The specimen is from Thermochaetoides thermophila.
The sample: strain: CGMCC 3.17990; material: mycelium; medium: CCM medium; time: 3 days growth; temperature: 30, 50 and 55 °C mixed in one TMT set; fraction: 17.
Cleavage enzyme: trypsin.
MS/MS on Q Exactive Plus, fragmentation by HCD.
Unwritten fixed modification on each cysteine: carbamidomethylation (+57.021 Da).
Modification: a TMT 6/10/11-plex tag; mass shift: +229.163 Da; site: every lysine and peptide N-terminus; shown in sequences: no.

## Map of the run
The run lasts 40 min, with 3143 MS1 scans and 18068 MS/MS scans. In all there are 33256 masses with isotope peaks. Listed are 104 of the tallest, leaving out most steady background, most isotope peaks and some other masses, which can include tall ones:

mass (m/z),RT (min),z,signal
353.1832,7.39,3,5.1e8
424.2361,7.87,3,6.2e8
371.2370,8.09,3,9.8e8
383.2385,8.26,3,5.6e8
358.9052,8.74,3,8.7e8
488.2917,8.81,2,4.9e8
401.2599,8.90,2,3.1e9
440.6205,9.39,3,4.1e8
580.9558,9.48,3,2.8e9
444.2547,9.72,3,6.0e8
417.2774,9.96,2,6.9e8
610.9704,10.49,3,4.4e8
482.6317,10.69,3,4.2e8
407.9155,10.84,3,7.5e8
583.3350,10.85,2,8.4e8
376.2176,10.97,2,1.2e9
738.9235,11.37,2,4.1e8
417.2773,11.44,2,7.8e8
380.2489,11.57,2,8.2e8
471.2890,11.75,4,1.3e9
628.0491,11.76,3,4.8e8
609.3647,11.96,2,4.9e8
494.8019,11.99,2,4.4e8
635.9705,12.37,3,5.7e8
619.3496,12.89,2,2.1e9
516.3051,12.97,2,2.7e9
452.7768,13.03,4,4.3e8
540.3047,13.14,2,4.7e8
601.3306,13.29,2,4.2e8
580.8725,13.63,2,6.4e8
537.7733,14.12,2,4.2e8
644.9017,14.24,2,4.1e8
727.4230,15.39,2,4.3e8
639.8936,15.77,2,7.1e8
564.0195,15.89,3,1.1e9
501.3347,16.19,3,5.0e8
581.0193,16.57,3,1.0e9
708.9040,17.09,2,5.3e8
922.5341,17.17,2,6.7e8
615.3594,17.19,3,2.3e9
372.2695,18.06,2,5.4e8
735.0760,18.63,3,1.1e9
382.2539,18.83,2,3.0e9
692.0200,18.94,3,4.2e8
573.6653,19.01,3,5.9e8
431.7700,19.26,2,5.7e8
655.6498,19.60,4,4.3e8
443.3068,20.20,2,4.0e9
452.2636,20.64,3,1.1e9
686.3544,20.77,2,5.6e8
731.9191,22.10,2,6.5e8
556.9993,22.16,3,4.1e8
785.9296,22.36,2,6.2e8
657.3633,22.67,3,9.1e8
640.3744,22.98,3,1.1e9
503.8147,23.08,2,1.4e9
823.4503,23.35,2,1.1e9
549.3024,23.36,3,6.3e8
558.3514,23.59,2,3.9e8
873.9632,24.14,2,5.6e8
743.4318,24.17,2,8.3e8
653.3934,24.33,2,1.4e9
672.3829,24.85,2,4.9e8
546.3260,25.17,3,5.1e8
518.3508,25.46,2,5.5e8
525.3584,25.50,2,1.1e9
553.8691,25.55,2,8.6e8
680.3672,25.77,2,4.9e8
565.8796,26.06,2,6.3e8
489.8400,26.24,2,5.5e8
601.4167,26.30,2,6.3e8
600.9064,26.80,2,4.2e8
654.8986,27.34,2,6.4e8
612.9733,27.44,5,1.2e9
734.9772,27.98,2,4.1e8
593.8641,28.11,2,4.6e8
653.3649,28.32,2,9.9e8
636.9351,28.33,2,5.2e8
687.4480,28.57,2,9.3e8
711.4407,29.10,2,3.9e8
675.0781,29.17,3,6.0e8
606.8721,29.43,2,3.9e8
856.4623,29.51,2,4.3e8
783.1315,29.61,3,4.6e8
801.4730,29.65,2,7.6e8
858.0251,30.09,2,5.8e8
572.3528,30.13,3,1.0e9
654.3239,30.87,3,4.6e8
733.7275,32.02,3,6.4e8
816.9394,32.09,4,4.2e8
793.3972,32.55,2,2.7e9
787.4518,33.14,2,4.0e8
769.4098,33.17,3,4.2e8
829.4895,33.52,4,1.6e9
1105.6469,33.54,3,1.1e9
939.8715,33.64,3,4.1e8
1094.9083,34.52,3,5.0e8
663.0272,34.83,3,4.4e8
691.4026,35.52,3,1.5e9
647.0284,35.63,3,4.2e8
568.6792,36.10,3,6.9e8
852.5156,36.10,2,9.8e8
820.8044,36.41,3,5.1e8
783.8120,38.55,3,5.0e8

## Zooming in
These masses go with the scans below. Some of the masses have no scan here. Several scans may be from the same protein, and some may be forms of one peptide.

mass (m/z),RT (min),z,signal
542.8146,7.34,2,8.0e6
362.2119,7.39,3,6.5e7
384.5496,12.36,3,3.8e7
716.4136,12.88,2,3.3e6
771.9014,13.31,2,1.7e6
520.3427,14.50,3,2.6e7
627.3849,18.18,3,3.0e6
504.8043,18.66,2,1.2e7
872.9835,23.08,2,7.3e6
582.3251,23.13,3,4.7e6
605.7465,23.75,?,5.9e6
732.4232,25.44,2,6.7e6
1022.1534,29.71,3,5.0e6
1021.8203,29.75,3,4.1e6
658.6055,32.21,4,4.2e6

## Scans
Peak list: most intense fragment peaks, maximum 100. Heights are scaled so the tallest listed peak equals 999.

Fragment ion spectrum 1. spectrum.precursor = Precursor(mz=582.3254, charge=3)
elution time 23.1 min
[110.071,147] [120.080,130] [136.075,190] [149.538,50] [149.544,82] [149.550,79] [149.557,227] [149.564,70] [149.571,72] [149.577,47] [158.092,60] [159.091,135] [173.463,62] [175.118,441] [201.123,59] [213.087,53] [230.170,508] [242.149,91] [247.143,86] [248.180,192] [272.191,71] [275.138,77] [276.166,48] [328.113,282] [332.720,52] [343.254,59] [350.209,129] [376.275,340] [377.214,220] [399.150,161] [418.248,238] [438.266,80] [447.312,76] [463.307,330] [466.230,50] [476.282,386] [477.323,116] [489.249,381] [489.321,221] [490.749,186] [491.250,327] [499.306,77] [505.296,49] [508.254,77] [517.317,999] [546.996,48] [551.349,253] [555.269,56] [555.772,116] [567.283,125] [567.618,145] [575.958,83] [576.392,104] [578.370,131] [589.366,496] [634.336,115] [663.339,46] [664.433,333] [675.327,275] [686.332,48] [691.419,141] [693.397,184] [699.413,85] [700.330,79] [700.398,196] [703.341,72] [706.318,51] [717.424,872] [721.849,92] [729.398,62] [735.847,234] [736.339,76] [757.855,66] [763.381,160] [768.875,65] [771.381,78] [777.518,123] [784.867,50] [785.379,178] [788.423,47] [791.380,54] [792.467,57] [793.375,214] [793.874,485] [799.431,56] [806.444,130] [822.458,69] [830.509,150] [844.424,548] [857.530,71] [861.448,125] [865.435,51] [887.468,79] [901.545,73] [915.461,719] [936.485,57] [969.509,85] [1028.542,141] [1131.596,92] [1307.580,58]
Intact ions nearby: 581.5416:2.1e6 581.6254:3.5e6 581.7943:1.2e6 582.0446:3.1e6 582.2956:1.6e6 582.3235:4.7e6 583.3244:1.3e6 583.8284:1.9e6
Possible sequences:
1. TSVPN(+0.98)DAIQLVTTR	0.98
Protein: glutamate-5-semialdehyde dehydrogenase (CTHT_0051500, G0SDE5, Chaetomium thermophilum)
Ion assignments: b3 = 517.317; y6 = 717.424; b7 = 915.461; b6 = 844.424; whole tag = 230.170; y5 = 589.366; y1 = 175.118; y4 = 476.282; internal PN(+0.98)D = 328.113; b2 = 418.248; a3 = 489.321; y3 = 377.214; y6-NH3 = 700.398; internal PN(+0.98)DA = 399.150; y7 = 830.509; b8 = 1028.542; y6-H2O++ = 350.209; y10 = 1131.596; y6-H2O = 699.413; a7 = 887.468; b3-H2O = 499.306; y8 = 901.545; b5 = 729.398; y1-NH3 = 158.092; y2 = 276.166

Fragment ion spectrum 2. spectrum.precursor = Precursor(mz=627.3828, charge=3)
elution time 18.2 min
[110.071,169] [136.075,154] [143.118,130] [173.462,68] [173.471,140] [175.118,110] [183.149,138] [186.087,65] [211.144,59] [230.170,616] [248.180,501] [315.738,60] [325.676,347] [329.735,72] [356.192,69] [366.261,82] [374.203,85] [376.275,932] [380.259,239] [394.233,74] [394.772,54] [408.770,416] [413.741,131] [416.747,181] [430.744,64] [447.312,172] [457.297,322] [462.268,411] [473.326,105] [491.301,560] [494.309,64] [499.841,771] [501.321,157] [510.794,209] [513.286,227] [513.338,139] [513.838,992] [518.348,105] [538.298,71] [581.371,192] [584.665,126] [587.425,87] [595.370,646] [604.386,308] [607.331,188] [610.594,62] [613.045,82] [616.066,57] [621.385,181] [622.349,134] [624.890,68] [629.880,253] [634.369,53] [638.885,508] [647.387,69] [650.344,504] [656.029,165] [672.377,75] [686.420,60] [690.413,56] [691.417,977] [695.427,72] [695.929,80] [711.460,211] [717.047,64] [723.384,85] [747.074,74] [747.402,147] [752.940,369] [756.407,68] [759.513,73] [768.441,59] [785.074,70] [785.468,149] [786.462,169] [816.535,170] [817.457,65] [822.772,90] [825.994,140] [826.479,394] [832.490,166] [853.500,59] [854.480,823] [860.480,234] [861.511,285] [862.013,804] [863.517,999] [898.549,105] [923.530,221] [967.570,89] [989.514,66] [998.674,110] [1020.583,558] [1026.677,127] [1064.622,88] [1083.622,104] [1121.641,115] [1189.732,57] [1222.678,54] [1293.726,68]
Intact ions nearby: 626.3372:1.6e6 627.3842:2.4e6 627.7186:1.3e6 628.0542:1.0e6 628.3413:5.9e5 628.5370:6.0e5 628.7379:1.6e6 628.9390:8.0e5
Possible sequences:
1. KATGPIYSIDK	0.99
Protein: Uncharacterized protein (CTHT_0005880, G0RY93, Chaetomium thermophilum)
Ion assignments: b6++ = 513.838; y4 = 691.417; y1 = 376.275; y5 = 854.480; b7++ = 595.370; whole tag = 230.170; y2 = 491.301; b8++ = 638.885; b4++ = 408.770; b10++ = 752.940; b5++ = 457.297; y3 = 604.386; b8-H2O++ = 629.880; b3++ = 380.259; parent-H2O+++ = 621.385; b4 = 816.535; immonium Y = 136.075; internal PI-CO = 183.149; b6 = 1026.677; y8 = 1121.641; a6 = 998.674; y6 = 967.570; y7 = 1064.622; b1 = 587.425; b9++ isotope = 695.929; b3 = 759.513; b2++ = 329.735; b9++ = 695.427; y10 = 1293.726; b9-H2O++ = 686.420; internal PI = 211.144; b7 = 1189.732; y9 = 1222.678

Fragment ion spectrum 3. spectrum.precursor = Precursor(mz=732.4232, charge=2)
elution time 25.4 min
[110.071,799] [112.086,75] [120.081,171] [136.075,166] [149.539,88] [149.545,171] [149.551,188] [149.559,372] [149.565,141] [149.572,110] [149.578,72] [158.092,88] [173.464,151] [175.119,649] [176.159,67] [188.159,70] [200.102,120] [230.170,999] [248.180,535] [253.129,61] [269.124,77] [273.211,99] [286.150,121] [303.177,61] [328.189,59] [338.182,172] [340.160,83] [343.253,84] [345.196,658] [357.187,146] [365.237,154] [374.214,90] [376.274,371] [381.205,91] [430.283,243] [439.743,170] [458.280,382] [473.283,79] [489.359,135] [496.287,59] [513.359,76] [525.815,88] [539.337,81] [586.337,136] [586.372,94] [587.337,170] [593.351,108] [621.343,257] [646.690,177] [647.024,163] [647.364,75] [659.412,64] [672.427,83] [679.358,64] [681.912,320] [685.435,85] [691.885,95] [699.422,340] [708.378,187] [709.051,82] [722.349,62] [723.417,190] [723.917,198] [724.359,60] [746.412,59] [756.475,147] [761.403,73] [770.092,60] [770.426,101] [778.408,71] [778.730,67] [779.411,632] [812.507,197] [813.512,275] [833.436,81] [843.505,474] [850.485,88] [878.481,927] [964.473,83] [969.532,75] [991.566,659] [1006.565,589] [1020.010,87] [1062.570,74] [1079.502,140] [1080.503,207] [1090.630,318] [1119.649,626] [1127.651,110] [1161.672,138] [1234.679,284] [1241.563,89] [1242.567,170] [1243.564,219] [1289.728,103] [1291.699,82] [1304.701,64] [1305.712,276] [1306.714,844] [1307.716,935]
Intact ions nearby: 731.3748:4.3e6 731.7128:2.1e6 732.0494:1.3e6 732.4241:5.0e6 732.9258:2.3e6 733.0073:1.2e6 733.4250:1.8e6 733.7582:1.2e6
Possible sequences:
1. DLYSAVLVAQR	0.99
Protein: Xaa-Pro aminopeptidase (CTHT_0040650, G0SA15, Chaetomium thermophilum)
Ion assignments: whole tag = 230.170; b6 = 878.481; b7 = 991.566; b1 = 345.196; y1 = 175.119; b5 = 779.411; y10 = 1119.649; y9 = 1006.565; y8 = 843.505; b2 = 458.280; b8 = 1090.630; b3 = 621.343; a2 = 430.283; parent-H2O++ isotope = 723.917; parent-H2O++ = 723.417; b4 = 708.378; immonium Y = 136.075; y7 = 756.475; y3-NH3 = 357.187; b9 = 1161.672; y2-NH3 = 286.150; internal AQ = 200.102; a3 = 593.351; b10 = 1289.728; y5 = 586.372; y3 = 374.214; y1-NH3 = 158.092; a6 = 850.485; y6 = 685.435; y4 = 473.283; immonium R-NH3 = 112.086; b5-H2O = 761.403; y2 = 303.177

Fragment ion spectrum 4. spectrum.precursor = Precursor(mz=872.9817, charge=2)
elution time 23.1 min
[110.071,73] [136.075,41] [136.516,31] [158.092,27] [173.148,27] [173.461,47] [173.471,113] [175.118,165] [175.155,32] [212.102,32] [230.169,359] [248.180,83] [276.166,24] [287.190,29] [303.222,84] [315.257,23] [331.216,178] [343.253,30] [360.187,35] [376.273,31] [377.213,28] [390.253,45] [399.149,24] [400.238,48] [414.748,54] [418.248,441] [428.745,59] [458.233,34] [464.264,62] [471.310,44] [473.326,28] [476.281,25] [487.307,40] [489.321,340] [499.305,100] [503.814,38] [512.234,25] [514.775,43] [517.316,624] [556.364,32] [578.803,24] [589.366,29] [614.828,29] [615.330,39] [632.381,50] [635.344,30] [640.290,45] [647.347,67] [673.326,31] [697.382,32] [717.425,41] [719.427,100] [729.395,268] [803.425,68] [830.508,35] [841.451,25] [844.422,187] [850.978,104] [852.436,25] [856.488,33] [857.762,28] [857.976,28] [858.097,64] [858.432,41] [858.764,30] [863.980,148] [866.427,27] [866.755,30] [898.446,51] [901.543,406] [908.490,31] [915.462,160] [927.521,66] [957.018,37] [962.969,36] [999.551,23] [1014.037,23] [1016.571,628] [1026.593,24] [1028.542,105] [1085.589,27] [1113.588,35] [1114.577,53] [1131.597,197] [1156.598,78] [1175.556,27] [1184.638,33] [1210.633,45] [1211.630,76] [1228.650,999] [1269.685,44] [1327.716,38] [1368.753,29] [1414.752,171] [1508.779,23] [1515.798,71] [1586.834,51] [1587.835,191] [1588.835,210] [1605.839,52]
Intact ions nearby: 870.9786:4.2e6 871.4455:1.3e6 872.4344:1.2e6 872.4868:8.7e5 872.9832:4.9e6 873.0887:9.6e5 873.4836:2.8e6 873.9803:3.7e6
Same neutral mass as scan 1, at another charge and at about the same time. The peaks in common include that scan's y2, y3, y4, y5, y6, y7, y8 and y10.
Possible sequences:
1. TSVPN(+0.98)DAIQLVTTR	0.99
Protein: glutamate-5-semialdehyde dehydrogenase (CTHT_0051500, G0SDE5, Chaetomium thermophilum)
Ion assignments: y11 = 1228.650; y9 = 1016.571; b3 = 517.316; b2 = 418.248; y8 = 901.543; whole tag = 230.169; a3 = 489.321; b5 = 729.395; y10 = 1131.597; b6 = 844.422; b1 = 331.216; y13 = 1414.752; y1 = 175.118; b7 = 915.462; parent-H2O++ = 863.980; b8 = 1028.542; b3-H2O = 499.305; a1 = 303.222; b9 = 1156.598; y11-NH3 = 1211.630; y10-NH3 = 1114.577; b2-H2O = 400.238; y11-H2O = 1210.633; internal PN(+0.98)DAIQ = 640.290; a2 = 390.253; b10 = 1269.685; y6 = 717.425; y11++ isotope = 615.330; y12 = 1327.716; y7 = 830.508; y10-H2O = 1113.588; y3-NH3 = 360.187; y11++ = 614.828; b11 = 1368.753; y5 = 589.366; y3 = 377.213; y1-NH3 = 158.092; internal PN(+0.98)DAI = 512.234; y4 = 476.281; internal PN(+0.98)DA = 399.149; y2 = 276.166; y9-NH3 = 999.551

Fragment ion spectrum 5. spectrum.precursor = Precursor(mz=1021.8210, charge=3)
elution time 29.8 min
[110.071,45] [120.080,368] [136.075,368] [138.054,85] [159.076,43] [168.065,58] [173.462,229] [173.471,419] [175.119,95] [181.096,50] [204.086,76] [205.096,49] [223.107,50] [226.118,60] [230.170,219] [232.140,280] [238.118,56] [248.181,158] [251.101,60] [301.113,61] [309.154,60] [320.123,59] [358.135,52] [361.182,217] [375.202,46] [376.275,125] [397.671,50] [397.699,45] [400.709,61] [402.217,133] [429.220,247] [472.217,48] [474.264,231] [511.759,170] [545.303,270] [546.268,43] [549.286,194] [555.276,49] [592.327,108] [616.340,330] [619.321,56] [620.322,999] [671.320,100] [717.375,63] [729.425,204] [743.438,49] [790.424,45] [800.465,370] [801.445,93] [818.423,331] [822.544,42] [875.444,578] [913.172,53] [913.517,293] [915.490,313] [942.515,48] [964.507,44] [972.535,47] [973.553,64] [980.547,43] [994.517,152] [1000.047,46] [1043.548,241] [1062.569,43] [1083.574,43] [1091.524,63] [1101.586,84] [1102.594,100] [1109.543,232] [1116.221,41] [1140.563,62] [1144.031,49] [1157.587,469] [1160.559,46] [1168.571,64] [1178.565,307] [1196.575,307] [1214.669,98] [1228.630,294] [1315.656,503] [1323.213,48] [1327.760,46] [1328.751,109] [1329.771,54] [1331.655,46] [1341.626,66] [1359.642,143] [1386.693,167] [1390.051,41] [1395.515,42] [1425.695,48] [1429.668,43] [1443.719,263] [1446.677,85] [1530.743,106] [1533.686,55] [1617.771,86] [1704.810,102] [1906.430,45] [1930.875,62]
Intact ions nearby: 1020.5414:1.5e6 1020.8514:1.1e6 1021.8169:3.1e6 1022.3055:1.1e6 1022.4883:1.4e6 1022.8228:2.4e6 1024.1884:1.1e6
Possible sequences:
1. GDFAPTGFSSYSSSGASANQDALAALEGR	0.99
Protein: Uncharacterized protein (CTHT_0063810, G0SEH9, Chaetomium thermophilum)
Ion assignments: b4 = 620.322; b7 = 875.444; y13 = 1315.656; y11 = 1157.587; y8 = 800.465; immonium F = 120.080; immonium Y = 136.075; b6 = 818.423; y6 = 616.340; y9 = 915.490; b10-H2O = 1178.565; b10 = 1196.575; y12 = 1228.630; y2 = 232.140; y5 = 545.303; y15 = 1443.719; y10 = 1043.548; b9 = 1109.543; y4 = 474.264; whole tag = 230.170; y3 = 361.182; y7 = 729.425; b3 = 549.286; y14 = 1386.693; b11 = 1359.642; b2 = 402.217; a4 = 592.327; y16 = 1530.743; y18 = 1704.810; y1 = 175.119; y17 = 1617.771; b12 = 1446.677; b11-H2O = 1341.626; b5 = 717.375; b9-H2O = 1091.524; y11-NH3 = 1140.563; internal SY = 251.101; internal NQD = 358.135; internal SY-CO = 223.107; y3++ = 181.096; internal GF = 205.096; y15-H2O = 1425.695; a6 = 790.424; internal TG = 159.076

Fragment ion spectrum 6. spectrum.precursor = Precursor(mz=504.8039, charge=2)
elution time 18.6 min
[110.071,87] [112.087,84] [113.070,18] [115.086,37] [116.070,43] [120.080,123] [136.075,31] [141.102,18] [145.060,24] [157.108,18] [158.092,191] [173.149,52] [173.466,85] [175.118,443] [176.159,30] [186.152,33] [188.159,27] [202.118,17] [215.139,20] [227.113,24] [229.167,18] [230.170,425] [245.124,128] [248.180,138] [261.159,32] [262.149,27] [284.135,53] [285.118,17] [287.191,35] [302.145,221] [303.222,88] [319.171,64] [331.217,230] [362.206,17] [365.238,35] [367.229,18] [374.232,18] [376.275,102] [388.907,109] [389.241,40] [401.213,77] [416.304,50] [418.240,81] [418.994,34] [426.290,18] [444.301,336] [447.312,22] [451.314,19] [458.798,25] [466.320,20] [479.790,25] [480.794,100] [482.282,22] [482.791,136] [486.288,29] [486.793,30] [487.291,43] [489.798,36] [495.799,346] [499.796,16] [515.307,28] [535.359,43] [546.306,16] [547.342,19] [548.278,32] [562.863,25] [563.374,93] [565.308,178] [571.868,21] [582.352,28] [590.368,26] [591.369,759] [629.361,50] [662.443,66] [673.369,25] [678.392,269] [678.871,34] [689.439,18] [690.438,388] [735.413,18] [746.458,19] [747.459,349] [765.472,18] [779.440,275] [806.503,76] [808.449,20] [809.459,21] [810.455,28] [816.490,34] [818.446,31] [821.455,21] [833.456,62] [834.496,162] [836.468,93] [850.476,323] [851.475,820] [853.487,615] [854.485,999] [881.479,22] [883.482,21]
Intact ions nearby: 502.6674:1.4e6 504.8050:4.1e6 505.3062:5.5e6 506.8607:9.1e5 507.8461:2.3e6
Possible sequences:
1. TLFVGSR	0.99
Protein: Sidoreflexin (CTHT_0022300, G0S425, Chaetomium thermophilum)
Ion assignments: b3 = 591.369; y1 = 175.118; whole tag = 230.170; b4 = 690.438; b5 = 747.459; parent-H2O++ = 495.799; b2 = 444.301; y6 = 678.392; b1 = 331.217; y3-NH3 = 302.145; y1-NH3 = 158.092; y5 = 565.308; b6 = 834.496; y2-NH3 = 245.124; immonium F = 120.080; a3 = 563.374; a1 = 303.222; immonium R-NH3 = 112.087; y4 = 418.240; y4-NH3 = 401.213; a4 = 662.443; y3 = 319.171; a2 = 416.304; y5-NH3 = 548.278; internal LF = 261.159; y2 = 262.149; internal GS = 145.060; b2-H2O = 426.290; y1-H2O = 157.108

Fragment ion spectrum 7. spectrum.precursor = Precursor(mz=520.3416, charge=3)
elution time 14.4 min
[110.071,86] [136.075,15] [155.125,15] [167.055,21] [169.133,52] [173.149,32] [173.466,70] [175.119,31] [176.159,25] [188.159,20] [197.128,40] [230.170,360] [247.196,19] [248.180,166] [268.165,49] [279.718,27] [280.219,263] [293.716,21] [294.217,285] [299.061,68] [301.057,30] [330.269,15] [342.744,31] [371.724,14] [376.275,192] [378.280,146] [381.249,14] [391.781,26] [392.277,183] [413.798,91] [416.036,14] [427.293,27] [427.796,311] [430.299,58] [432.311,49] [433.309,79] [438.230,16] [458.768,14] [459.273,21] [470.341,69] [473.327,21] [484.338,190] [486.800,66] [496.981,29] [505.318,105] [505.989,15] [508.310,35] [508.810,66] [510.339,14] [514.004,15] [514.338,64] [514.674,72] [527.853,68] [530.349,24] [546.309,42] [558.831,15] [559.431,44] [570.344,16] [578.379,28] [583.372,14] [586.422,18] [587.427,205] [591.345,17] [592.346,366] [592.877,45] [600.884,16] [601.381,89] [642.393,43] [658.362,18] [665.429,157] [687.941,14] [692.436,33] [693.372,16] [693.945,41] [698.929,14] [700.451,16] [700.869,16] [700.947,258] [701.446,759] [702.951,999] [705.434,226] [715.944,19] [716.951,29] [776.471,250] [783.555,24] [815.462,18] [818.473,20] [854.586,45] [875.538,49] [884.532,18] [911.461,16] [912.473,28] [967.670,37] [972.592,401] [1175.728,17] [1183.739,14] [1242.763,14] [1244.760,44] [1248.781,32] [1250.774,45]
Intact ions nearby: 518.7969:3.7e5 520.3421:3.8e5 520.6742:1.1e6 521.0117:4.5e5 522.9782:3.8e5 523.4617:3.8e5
Possible sequences:
1. KPVALSEK	0.99
Protein: Sidoreflexin (CTHT_0022300, G0S425, Chaetomium thermophilum)
Ion assignments: y7 = 972.592; y3 = 592.346; whole tag = 230.170; b4++ = 427.796; b1++ = 294.217; y5 = 776.471; y4 = 705.434; b1 = 587.427; y1 = 376.275; b5++ = 484.338; b3++ = 392.277; y2 = 505.318; parent-H2O+++ isotope = 514.674; b6++ = 527.853; y7++ = 486.800; parent-H2O+++ = 514.338; y6 = 875.538; internal PVA = 268.165; b4 = 854.586; a1 = 559.431; b5 = 967.670; b2++ = 342.744; b3 = 783.555; b7 = 1183.739; b7-H2O++ = 583.372; internal PVAL = 381.249

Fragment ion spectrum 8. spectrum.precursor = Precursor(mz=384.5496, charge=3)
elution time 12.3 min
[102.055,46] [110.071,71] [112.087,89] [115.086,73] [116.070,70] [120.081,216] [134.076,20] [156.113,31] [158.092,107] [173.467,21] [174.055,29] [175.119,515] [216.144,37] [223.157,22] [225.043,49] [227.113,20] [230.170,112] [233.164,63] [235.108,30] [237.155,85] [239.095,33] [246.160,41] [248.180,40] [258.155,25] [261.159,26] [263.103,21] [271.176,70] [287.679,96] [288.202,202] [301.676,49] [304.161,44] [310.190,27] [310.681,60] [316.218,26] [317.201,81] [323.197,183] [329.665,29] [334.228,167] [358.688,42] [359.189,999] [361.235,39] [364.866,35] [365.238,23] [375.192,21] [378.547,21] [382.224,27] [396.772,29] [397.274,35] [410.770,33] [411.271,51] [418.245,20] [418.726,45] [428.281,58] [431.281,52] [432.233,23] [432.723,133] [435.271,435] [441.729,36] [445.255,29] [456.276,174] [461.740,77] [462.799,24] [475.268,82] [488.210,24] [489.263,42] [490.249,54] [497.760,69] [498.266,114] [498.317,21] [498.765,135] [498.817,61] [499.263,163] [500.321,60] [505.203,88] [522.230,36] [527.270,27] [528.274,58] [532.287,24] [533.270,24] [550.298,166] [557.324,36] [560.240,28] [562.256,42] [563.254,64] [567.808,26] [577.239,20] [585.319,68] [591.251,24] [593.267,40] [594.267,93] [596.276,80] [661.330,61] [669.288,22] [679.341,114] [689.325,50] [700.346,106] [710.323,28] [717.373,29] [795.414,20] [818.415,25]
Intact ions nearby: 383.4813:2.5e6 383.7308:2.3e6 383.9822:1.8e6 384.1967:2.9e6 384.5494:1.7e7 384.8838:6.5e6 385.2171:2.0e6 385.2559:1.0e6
Possible sequences:
1. SREDFLR	0.99
Protein: 60S ribosomal protein l21-like protein (CTHT_0011760, G0S0Z3, Chaetomium thermophilum)
Ion assignments: b4++ = 359.189; y1 = 175.119; y3 = 435.271; immonium F = 120.081; y2 = 288.202; b2-NH3 = 456.276; y4 = 550.298; b5++ = 432.723; y5 = 679.341; whole tag = 230.170; y1-NH3 = 158.092; b4-NH3 = 700.346; immonium R-NH3 = 112.087; b2++ = 237.155; b1 = 317.201; y2-NH3 = 271.176; b3-NH3 = 585.319; internal FL-CO = 233.164; y5-H2O = 661.330; b3++ = 301.676; immonium E = 102.055; b6++ = 489.263; internal DF-CO = 235.108; b4 = 717.373; internal FL = 261.159; y6-NH3 = 818.415; y4-NH3 = 533.270; y4-H2O = 532.287; internal DF = 263.103; parent-H2O+++ = 378.547; y3-NH3 = 418.245

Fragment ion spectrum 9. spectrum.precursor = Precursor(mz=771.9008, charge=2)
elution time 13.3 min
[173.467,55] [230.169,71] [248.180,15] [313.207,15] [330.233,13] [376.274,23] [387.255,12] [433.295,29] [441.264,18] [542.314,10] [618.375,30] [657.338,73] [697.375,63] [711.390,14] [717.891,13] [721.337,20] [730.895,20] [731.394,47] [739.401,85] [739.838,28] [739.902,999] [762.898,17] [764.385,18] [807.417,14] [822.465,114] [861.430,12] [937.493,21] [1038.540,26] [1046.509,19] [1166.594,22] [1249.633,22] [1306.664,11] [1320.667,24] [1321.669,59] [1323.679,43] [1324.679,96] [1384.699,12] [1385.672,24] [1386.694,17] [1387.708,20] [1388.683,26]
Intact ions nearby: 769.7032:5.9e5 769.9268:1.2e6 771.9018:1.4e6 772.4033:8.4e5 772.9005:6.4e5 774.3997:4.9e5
Possible sequences:
1. M(+15.99)QTDGFGQGK	0.90
Protein: Carrier protein (Ymc1)-like protein (CTHT_0016270, G0S278, Chaetomium thermophilum)
Ion assignments: parent-CH4SO++ = 739.902; y6 = 822.465; b4-CH4SO = 657.338; whole tag = 230.169; y4 = 618.375; y2 = 433.295; y8 = 1038.540; y1 = 376.274; y9 = 1166.594; y7 = 937.493; b4 = 721.337; b8-CH4SO = 1046.509; b2-CH4SO = 441.264; parent-H2O++ = 762.898; b6-CH4SO = 861.430; b3-CH4SO = 542.314

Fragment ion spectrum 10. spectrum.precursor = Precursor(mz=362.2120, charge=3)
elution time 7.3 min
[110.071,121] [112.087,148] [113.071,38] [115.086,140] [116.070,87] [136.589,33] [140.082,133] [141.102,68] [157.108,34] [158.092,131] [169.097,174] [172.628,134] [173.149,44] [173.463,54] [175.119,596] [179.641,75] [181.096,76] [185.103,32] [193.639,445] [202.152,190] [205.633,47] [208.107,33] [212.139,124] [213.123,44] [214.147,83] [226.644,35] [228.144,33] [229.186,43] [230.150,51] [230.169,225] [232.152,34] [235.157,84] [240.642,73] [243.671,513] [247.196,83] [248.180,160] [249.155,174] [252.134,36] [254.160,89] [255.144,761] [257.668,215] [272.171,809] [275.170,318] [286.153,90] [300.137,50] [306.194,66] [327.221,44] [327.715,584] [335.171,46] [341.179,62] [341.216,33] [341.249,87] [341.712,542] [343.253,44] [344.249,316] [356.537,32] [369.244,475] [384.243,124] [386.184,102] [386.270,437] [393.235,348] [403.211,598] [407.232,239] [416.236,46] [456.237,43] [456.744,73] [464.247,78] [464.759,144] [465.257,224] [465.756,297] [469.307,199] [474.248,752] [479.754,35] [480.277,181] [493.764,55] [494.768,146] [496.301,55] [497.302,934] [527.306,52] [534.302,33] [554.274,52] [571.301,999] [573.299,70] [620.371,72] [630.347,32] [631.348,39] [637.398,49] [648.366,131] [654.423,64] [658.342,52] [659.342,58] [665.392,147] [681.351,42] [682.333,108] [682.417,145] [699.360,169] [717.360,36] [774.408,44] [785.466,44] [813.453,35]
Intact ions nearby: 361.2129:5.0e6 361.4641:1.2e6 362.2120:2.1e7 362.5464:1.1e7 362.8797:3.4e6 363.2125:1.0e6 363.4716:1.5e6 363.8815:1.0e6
Possible sequences:
1. RQPAMPR	0.99
Protein: 60S ribosomal protein l21-like protein (CTHT_0011760, G0S0Z3, Chaetomium thermophilum)
Ion assignments: y5 = 571.301; b2-NH3 = 497.302; y2 = 272.171; y2-NH3 = 255.144; y4 = 474.248; y3 = 403.211; y1 = 175.119; b4++ = 341.712; b1++ = 193.639; b1 = 386.270; b5++ = 407.232; whole tag = 230.169; b2++ = 257.668; b2-NH3++ = 249.155; internal PA = 169.097; y6 = 699.360; immonium R-NH3 = 112.087; b4-NH3 = 665.392; b4 = 682.417; y1-NH3 = 158.092; y6-NH3 = 682.333; y3-NH3 = 386.184; y5++ = 286.153; y2-H2O = 254.160; internal PA-CO = 141.102; b3++ = 306.194; a4 = 654.423; y5-NH3 = 554.274; internal PAM = 300.137; a5 = 785.466; y4-H2O = 456.237; b5 = 813.453; y1-H2O = 157.108; y2++ = 136.589; parent-NH3+++ = 356.537

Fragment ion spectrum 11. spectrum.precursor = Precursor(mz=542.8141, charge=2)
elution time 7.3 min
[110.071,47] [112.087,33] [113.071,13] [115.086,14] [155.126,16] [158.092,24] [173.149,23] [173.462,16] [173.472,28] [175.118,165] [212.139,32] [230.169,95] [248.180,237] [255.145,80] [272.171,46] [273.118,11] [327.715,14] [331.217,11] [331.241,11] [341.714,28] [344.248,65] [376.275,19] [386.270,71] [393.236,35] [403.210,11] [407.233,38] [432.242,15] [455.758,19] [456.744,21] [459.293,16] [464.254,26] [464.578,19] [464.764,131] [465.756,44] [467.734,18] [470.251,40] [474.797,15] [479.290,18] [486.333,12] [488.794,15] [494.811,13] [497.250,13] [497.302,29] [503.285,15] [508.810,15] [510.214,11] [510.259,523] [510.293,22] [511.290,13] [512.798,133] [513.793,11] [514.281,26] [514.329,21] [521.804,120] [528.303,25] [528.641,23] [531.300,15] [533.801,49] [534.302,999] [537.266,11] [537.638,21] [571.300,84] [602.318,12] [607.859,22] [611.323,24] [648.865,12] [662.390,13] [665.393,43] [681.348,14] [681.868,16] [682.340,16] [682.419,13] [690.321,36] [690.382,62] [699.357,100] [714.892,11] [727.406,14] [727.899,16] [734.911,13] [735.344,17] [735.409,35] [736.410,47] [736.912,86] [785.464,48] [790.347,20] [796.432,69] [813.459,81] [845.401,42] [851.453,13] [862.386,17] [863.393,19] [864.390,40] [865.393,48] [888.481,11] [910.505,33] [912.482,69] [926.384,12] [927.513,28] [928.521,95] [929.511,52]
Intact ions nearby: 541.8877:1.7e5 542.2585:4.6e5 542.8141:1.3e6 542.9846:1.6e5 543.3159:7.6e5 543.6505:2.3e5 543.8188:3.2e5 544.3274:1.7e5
The same neutral mass as scan 10, at another charge and at about the same time. The peaks in common include that scan's b4++, b5, b5++, y1, y2, y3, y5 and y6.
Possible sequences:
1. RQPAMPR	0.90
Protein: 60S ribosomal protein l21-like protein (CTHT_0011760, G0S0Z3, Chaetomium thermophilum)
Ion assignments: parent-NH3++ = 534.302; y1 = 175.118; y6 = 699.357; whole tag = 230.169; y5 = 571.300; b5 = 813.459; y2-NH3 = 255.145; b1 = 386.270; b5-NH3 = 796.432; a5 = 785.464; y2 = 272.171; b4-NH3 = 665.393; b5++ = 407.233; immonium R-NH3 = 112.087; b6 = 910.505; b2-NH3 = 497.302; b4++ = 341.714; y1-NH3 = 158.092; b2 = 514.329; b6++ = 455.758; b4 = 682.419; a2 = 486.333; y3 = 403.210

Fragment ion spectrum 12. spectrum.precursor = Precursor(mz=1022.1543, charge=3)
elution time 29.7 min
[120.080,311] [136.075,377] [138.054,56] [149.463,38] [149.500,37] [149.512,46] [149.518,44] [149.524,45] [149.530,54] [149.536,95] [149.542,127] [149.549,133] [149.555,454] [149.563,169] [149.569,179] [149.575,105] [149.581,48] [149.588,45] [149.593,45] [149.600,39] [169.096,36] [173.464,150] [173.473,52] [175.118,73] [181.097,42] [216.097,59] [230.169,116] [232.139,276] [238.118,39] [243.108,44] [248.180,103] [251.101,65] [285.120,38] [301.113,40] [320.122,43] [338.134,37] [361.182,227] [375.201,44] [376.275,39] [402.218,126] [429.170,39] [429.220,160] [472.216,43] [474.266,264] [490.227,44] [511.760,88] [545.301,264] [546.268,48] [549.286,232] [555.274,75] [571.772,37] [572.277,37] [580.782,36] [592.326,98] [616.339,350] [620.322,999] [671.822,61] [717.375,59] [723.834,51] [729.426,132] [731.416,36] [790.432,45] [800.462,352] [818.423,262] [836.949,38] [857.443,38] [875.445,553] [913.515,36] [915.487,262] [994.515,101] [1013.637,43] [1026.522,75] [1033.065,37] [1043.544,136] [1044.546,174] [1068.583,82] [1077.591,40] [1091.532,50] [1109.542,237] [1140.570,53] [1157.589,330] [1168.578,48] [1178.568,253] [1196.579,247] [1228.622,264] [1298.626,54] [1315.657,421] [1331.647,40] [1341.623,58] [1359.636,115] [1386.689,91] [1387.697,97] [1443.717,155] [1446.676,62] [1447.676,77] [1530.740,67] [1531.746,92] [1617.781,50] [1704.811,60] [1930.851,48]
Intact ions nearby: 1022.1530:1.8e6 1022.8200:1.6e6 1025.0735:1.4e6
Possible sequences:
1. GDFAPTGFSSYSSSGASANQDALAALEGR via the M+1 peak	0.99
Protein: Uncharacterized protein (CTHT_0063810, G0SEH9, Chaetomium thermophilum)
Ion assignments: b4 = 620.322; b7 = 875.445; y13 = 1315.657; immonium Y = 136.075; y8 = 800.462; y6 = 616.339; y11 = 1157.589; immonium F = 120.080; y2 = 232.139; y5 = 545.301; y12 = 1228.622; y4 = 474.266; y9 = 915.487; b6 = 818.423; b10-H2O = 1178.568; b10 = 1196.579; b9 = 1109.542; b3 = 549.286; y3 = 361.182; y10 isotope = 1044.546; y15 = 1443.717; y10 = 1043.544; y7 = 729.426; b2 = 402.218; whole tag = 230.169; b11 = 1359.636; a4 = 592.326; y14 isotope = 1387.697; y16 isotope = 1531.746; y14 = 1386.689; b12 isotope = 1447.676; y10-NH3 = 1026.522; y1 = 175.118; y16 = 1530.740; internal SY = 251.101; b12 = 1446.676; y18 = 1704.811; b5 = 717.375; internal SGA = 216.097; b11-H2O = 1341.623; y13-NH3 = 1298.626; y11-NH3 = 1140.570; b9-H2O = 1091.532; y17 = 1617.781; a10 = 1168.578; a6 = 790.432; internal NQ = 243.108; internal PTGFS = 490.227; internal SSY-H2O = 320.122; y3++ = 181.097; a11 = 1331.647; internal ANQD = 429.170; internal SSY = 338.134; internal AP = 169.096

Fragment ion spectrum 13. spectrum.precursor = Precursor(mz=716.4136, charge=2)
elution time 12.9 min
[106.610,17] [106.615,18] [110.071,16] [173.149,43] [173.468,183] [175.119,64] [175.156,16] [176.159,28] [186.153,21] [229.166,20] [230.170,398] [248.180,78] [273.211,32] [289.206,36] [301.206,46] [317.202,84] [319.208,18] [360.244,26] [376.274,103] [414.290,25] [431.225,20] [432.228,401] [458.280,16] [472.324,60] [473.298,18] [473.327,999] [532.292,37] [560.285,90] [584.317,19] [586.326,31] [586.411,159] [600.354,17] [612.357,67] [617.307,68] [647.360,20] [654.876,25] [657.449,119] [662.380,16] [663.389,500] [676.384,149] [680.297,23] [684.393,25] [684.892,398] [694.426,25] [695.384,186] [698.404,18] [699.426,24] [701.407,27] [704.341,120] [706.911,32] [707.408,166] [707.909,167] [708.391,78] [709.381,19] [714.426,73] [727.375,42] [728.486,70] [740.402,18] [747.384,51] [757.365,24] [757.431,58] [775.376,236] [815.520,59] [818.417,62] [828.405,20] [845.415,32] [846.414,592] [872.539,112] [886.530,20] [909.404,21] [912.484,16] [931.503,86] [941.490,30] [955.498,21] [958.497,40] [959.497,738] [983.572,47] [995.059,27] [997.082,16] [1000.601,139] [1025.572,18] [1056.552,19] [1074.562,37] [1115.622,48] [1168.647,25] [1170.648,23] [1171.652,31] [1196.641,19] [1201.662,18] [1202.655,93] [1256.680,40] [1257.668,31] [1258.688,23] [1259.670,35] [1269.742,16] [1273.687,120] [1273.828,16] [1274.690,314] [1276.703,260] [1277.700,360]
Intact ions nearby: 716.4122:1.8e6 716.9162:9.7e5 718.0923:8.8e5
Possible sequences:
1. SDQGSAALPK	0.99
Protein: Exosome complex protein (CTHT_0013100, G0S1C4, Chaetomium thermophilum)
Ion assignments: y2 = 473.327; b8 = 959.497; b7 = 846.414; b2 = 432.228; whole tag = 230.170; b6 = 775.376; parent-H2O++ isotope = 707.909; parent-H2O++ = 707.408; y3 = 586.411; y8 = 1000.601; b5 = 704.341; y4 = 657.449; y7 = 872.539; y1 = 376.274; b3 = 560.285; a8 = 931.503; b1 = 317.202; y5 = 728.486; b4 = 617.307; a7 = 818.417; y6 = 815.520; a6 = 747.384; y9 = 1115.622; y8-NH3 = 983.572; a3 = 532.292; a1 = 289.206; b8-H2O = 941.490; b6-H2O = 757.365; b7-H2O = 828.405; b9 = 1056.552

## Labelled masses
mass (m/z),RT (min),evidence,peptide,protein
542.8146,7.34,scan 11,RQPAMPR,60S ribosomal protein l21-like protein (G0S0Z3)
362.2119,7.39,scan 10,RQPAMPR,60S ribosomal protein l21-like protein (G0S0Z3)
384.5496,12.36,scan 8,SREDFLR,60S ribosomal protein l21-like protein (G0S0Z3)
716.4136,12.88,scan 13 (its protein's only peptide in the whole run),SDQGSAALPK,Exosome complex protein (G0S1C4) (rests on one peptide)
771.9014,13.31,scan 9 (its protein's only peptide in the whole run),M(+15.99)QTDGFGQGK,Carrier protein (Ymc1)-like protein (G0S278) (rests on one peptide)
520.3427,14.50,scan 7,KPVALSEK,Sidoreflexin (G0S425)
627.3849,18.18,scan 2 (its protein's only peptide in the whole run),KATGPIYSIDK,Uncharacterized protein (G0RY93) (rests on one peptide)
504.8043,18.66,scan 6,TLFVGSR,Sidoreflexin (G0S425)
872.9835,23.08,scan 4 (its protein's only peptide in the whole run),TSVPN(+0.98)DAIQLVTTR,glutamate-5-semialdehyde dehydrogenase (G0SDE5) (rests on one peptide)
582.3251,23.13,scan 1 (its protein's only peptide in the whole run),TSVPN(+0.98)DAIQLVTTR,glutamate-5-semialdehyde dehydrogenase (G0SDE5) (rests on one peptide)
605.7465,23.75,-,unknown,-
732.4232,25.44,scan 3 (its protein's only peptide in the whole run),DLYSAVLVAQR,Xaa-Pro aminopeptidase (G0SA15) (rests on one peptide)
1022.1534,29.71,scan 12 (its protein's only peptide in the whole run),GDFAPTGFSSYSSSGASANQDALAALEGR via the M+1 peak,Uncharacterized protein (G0SEH9) (rests on one peptide)
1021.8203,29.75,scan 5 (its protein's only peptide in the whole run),GDFAPTGFSSYSSSGASANQDALAALEGR,Uncharacterized protein (G0SEH9) (rests on one peptide)
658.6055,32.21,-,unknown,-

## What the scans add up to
- Scans 6 and 7: 2 peptides of Sidoreflexin (CTHT_0022300, G0S425, Chaetomium thermophilum). These scans cover residues 36-42 and 217-224 of its 343 residues.
- Scans 8, 10 and 11: 2 peptides of 60S ribosomal protein l21-like protein (CTHT_0011760, G0S0Z3, Chaetomium thermophilum). These scans cover residues 101-107 and 130-136 of its 160 residues.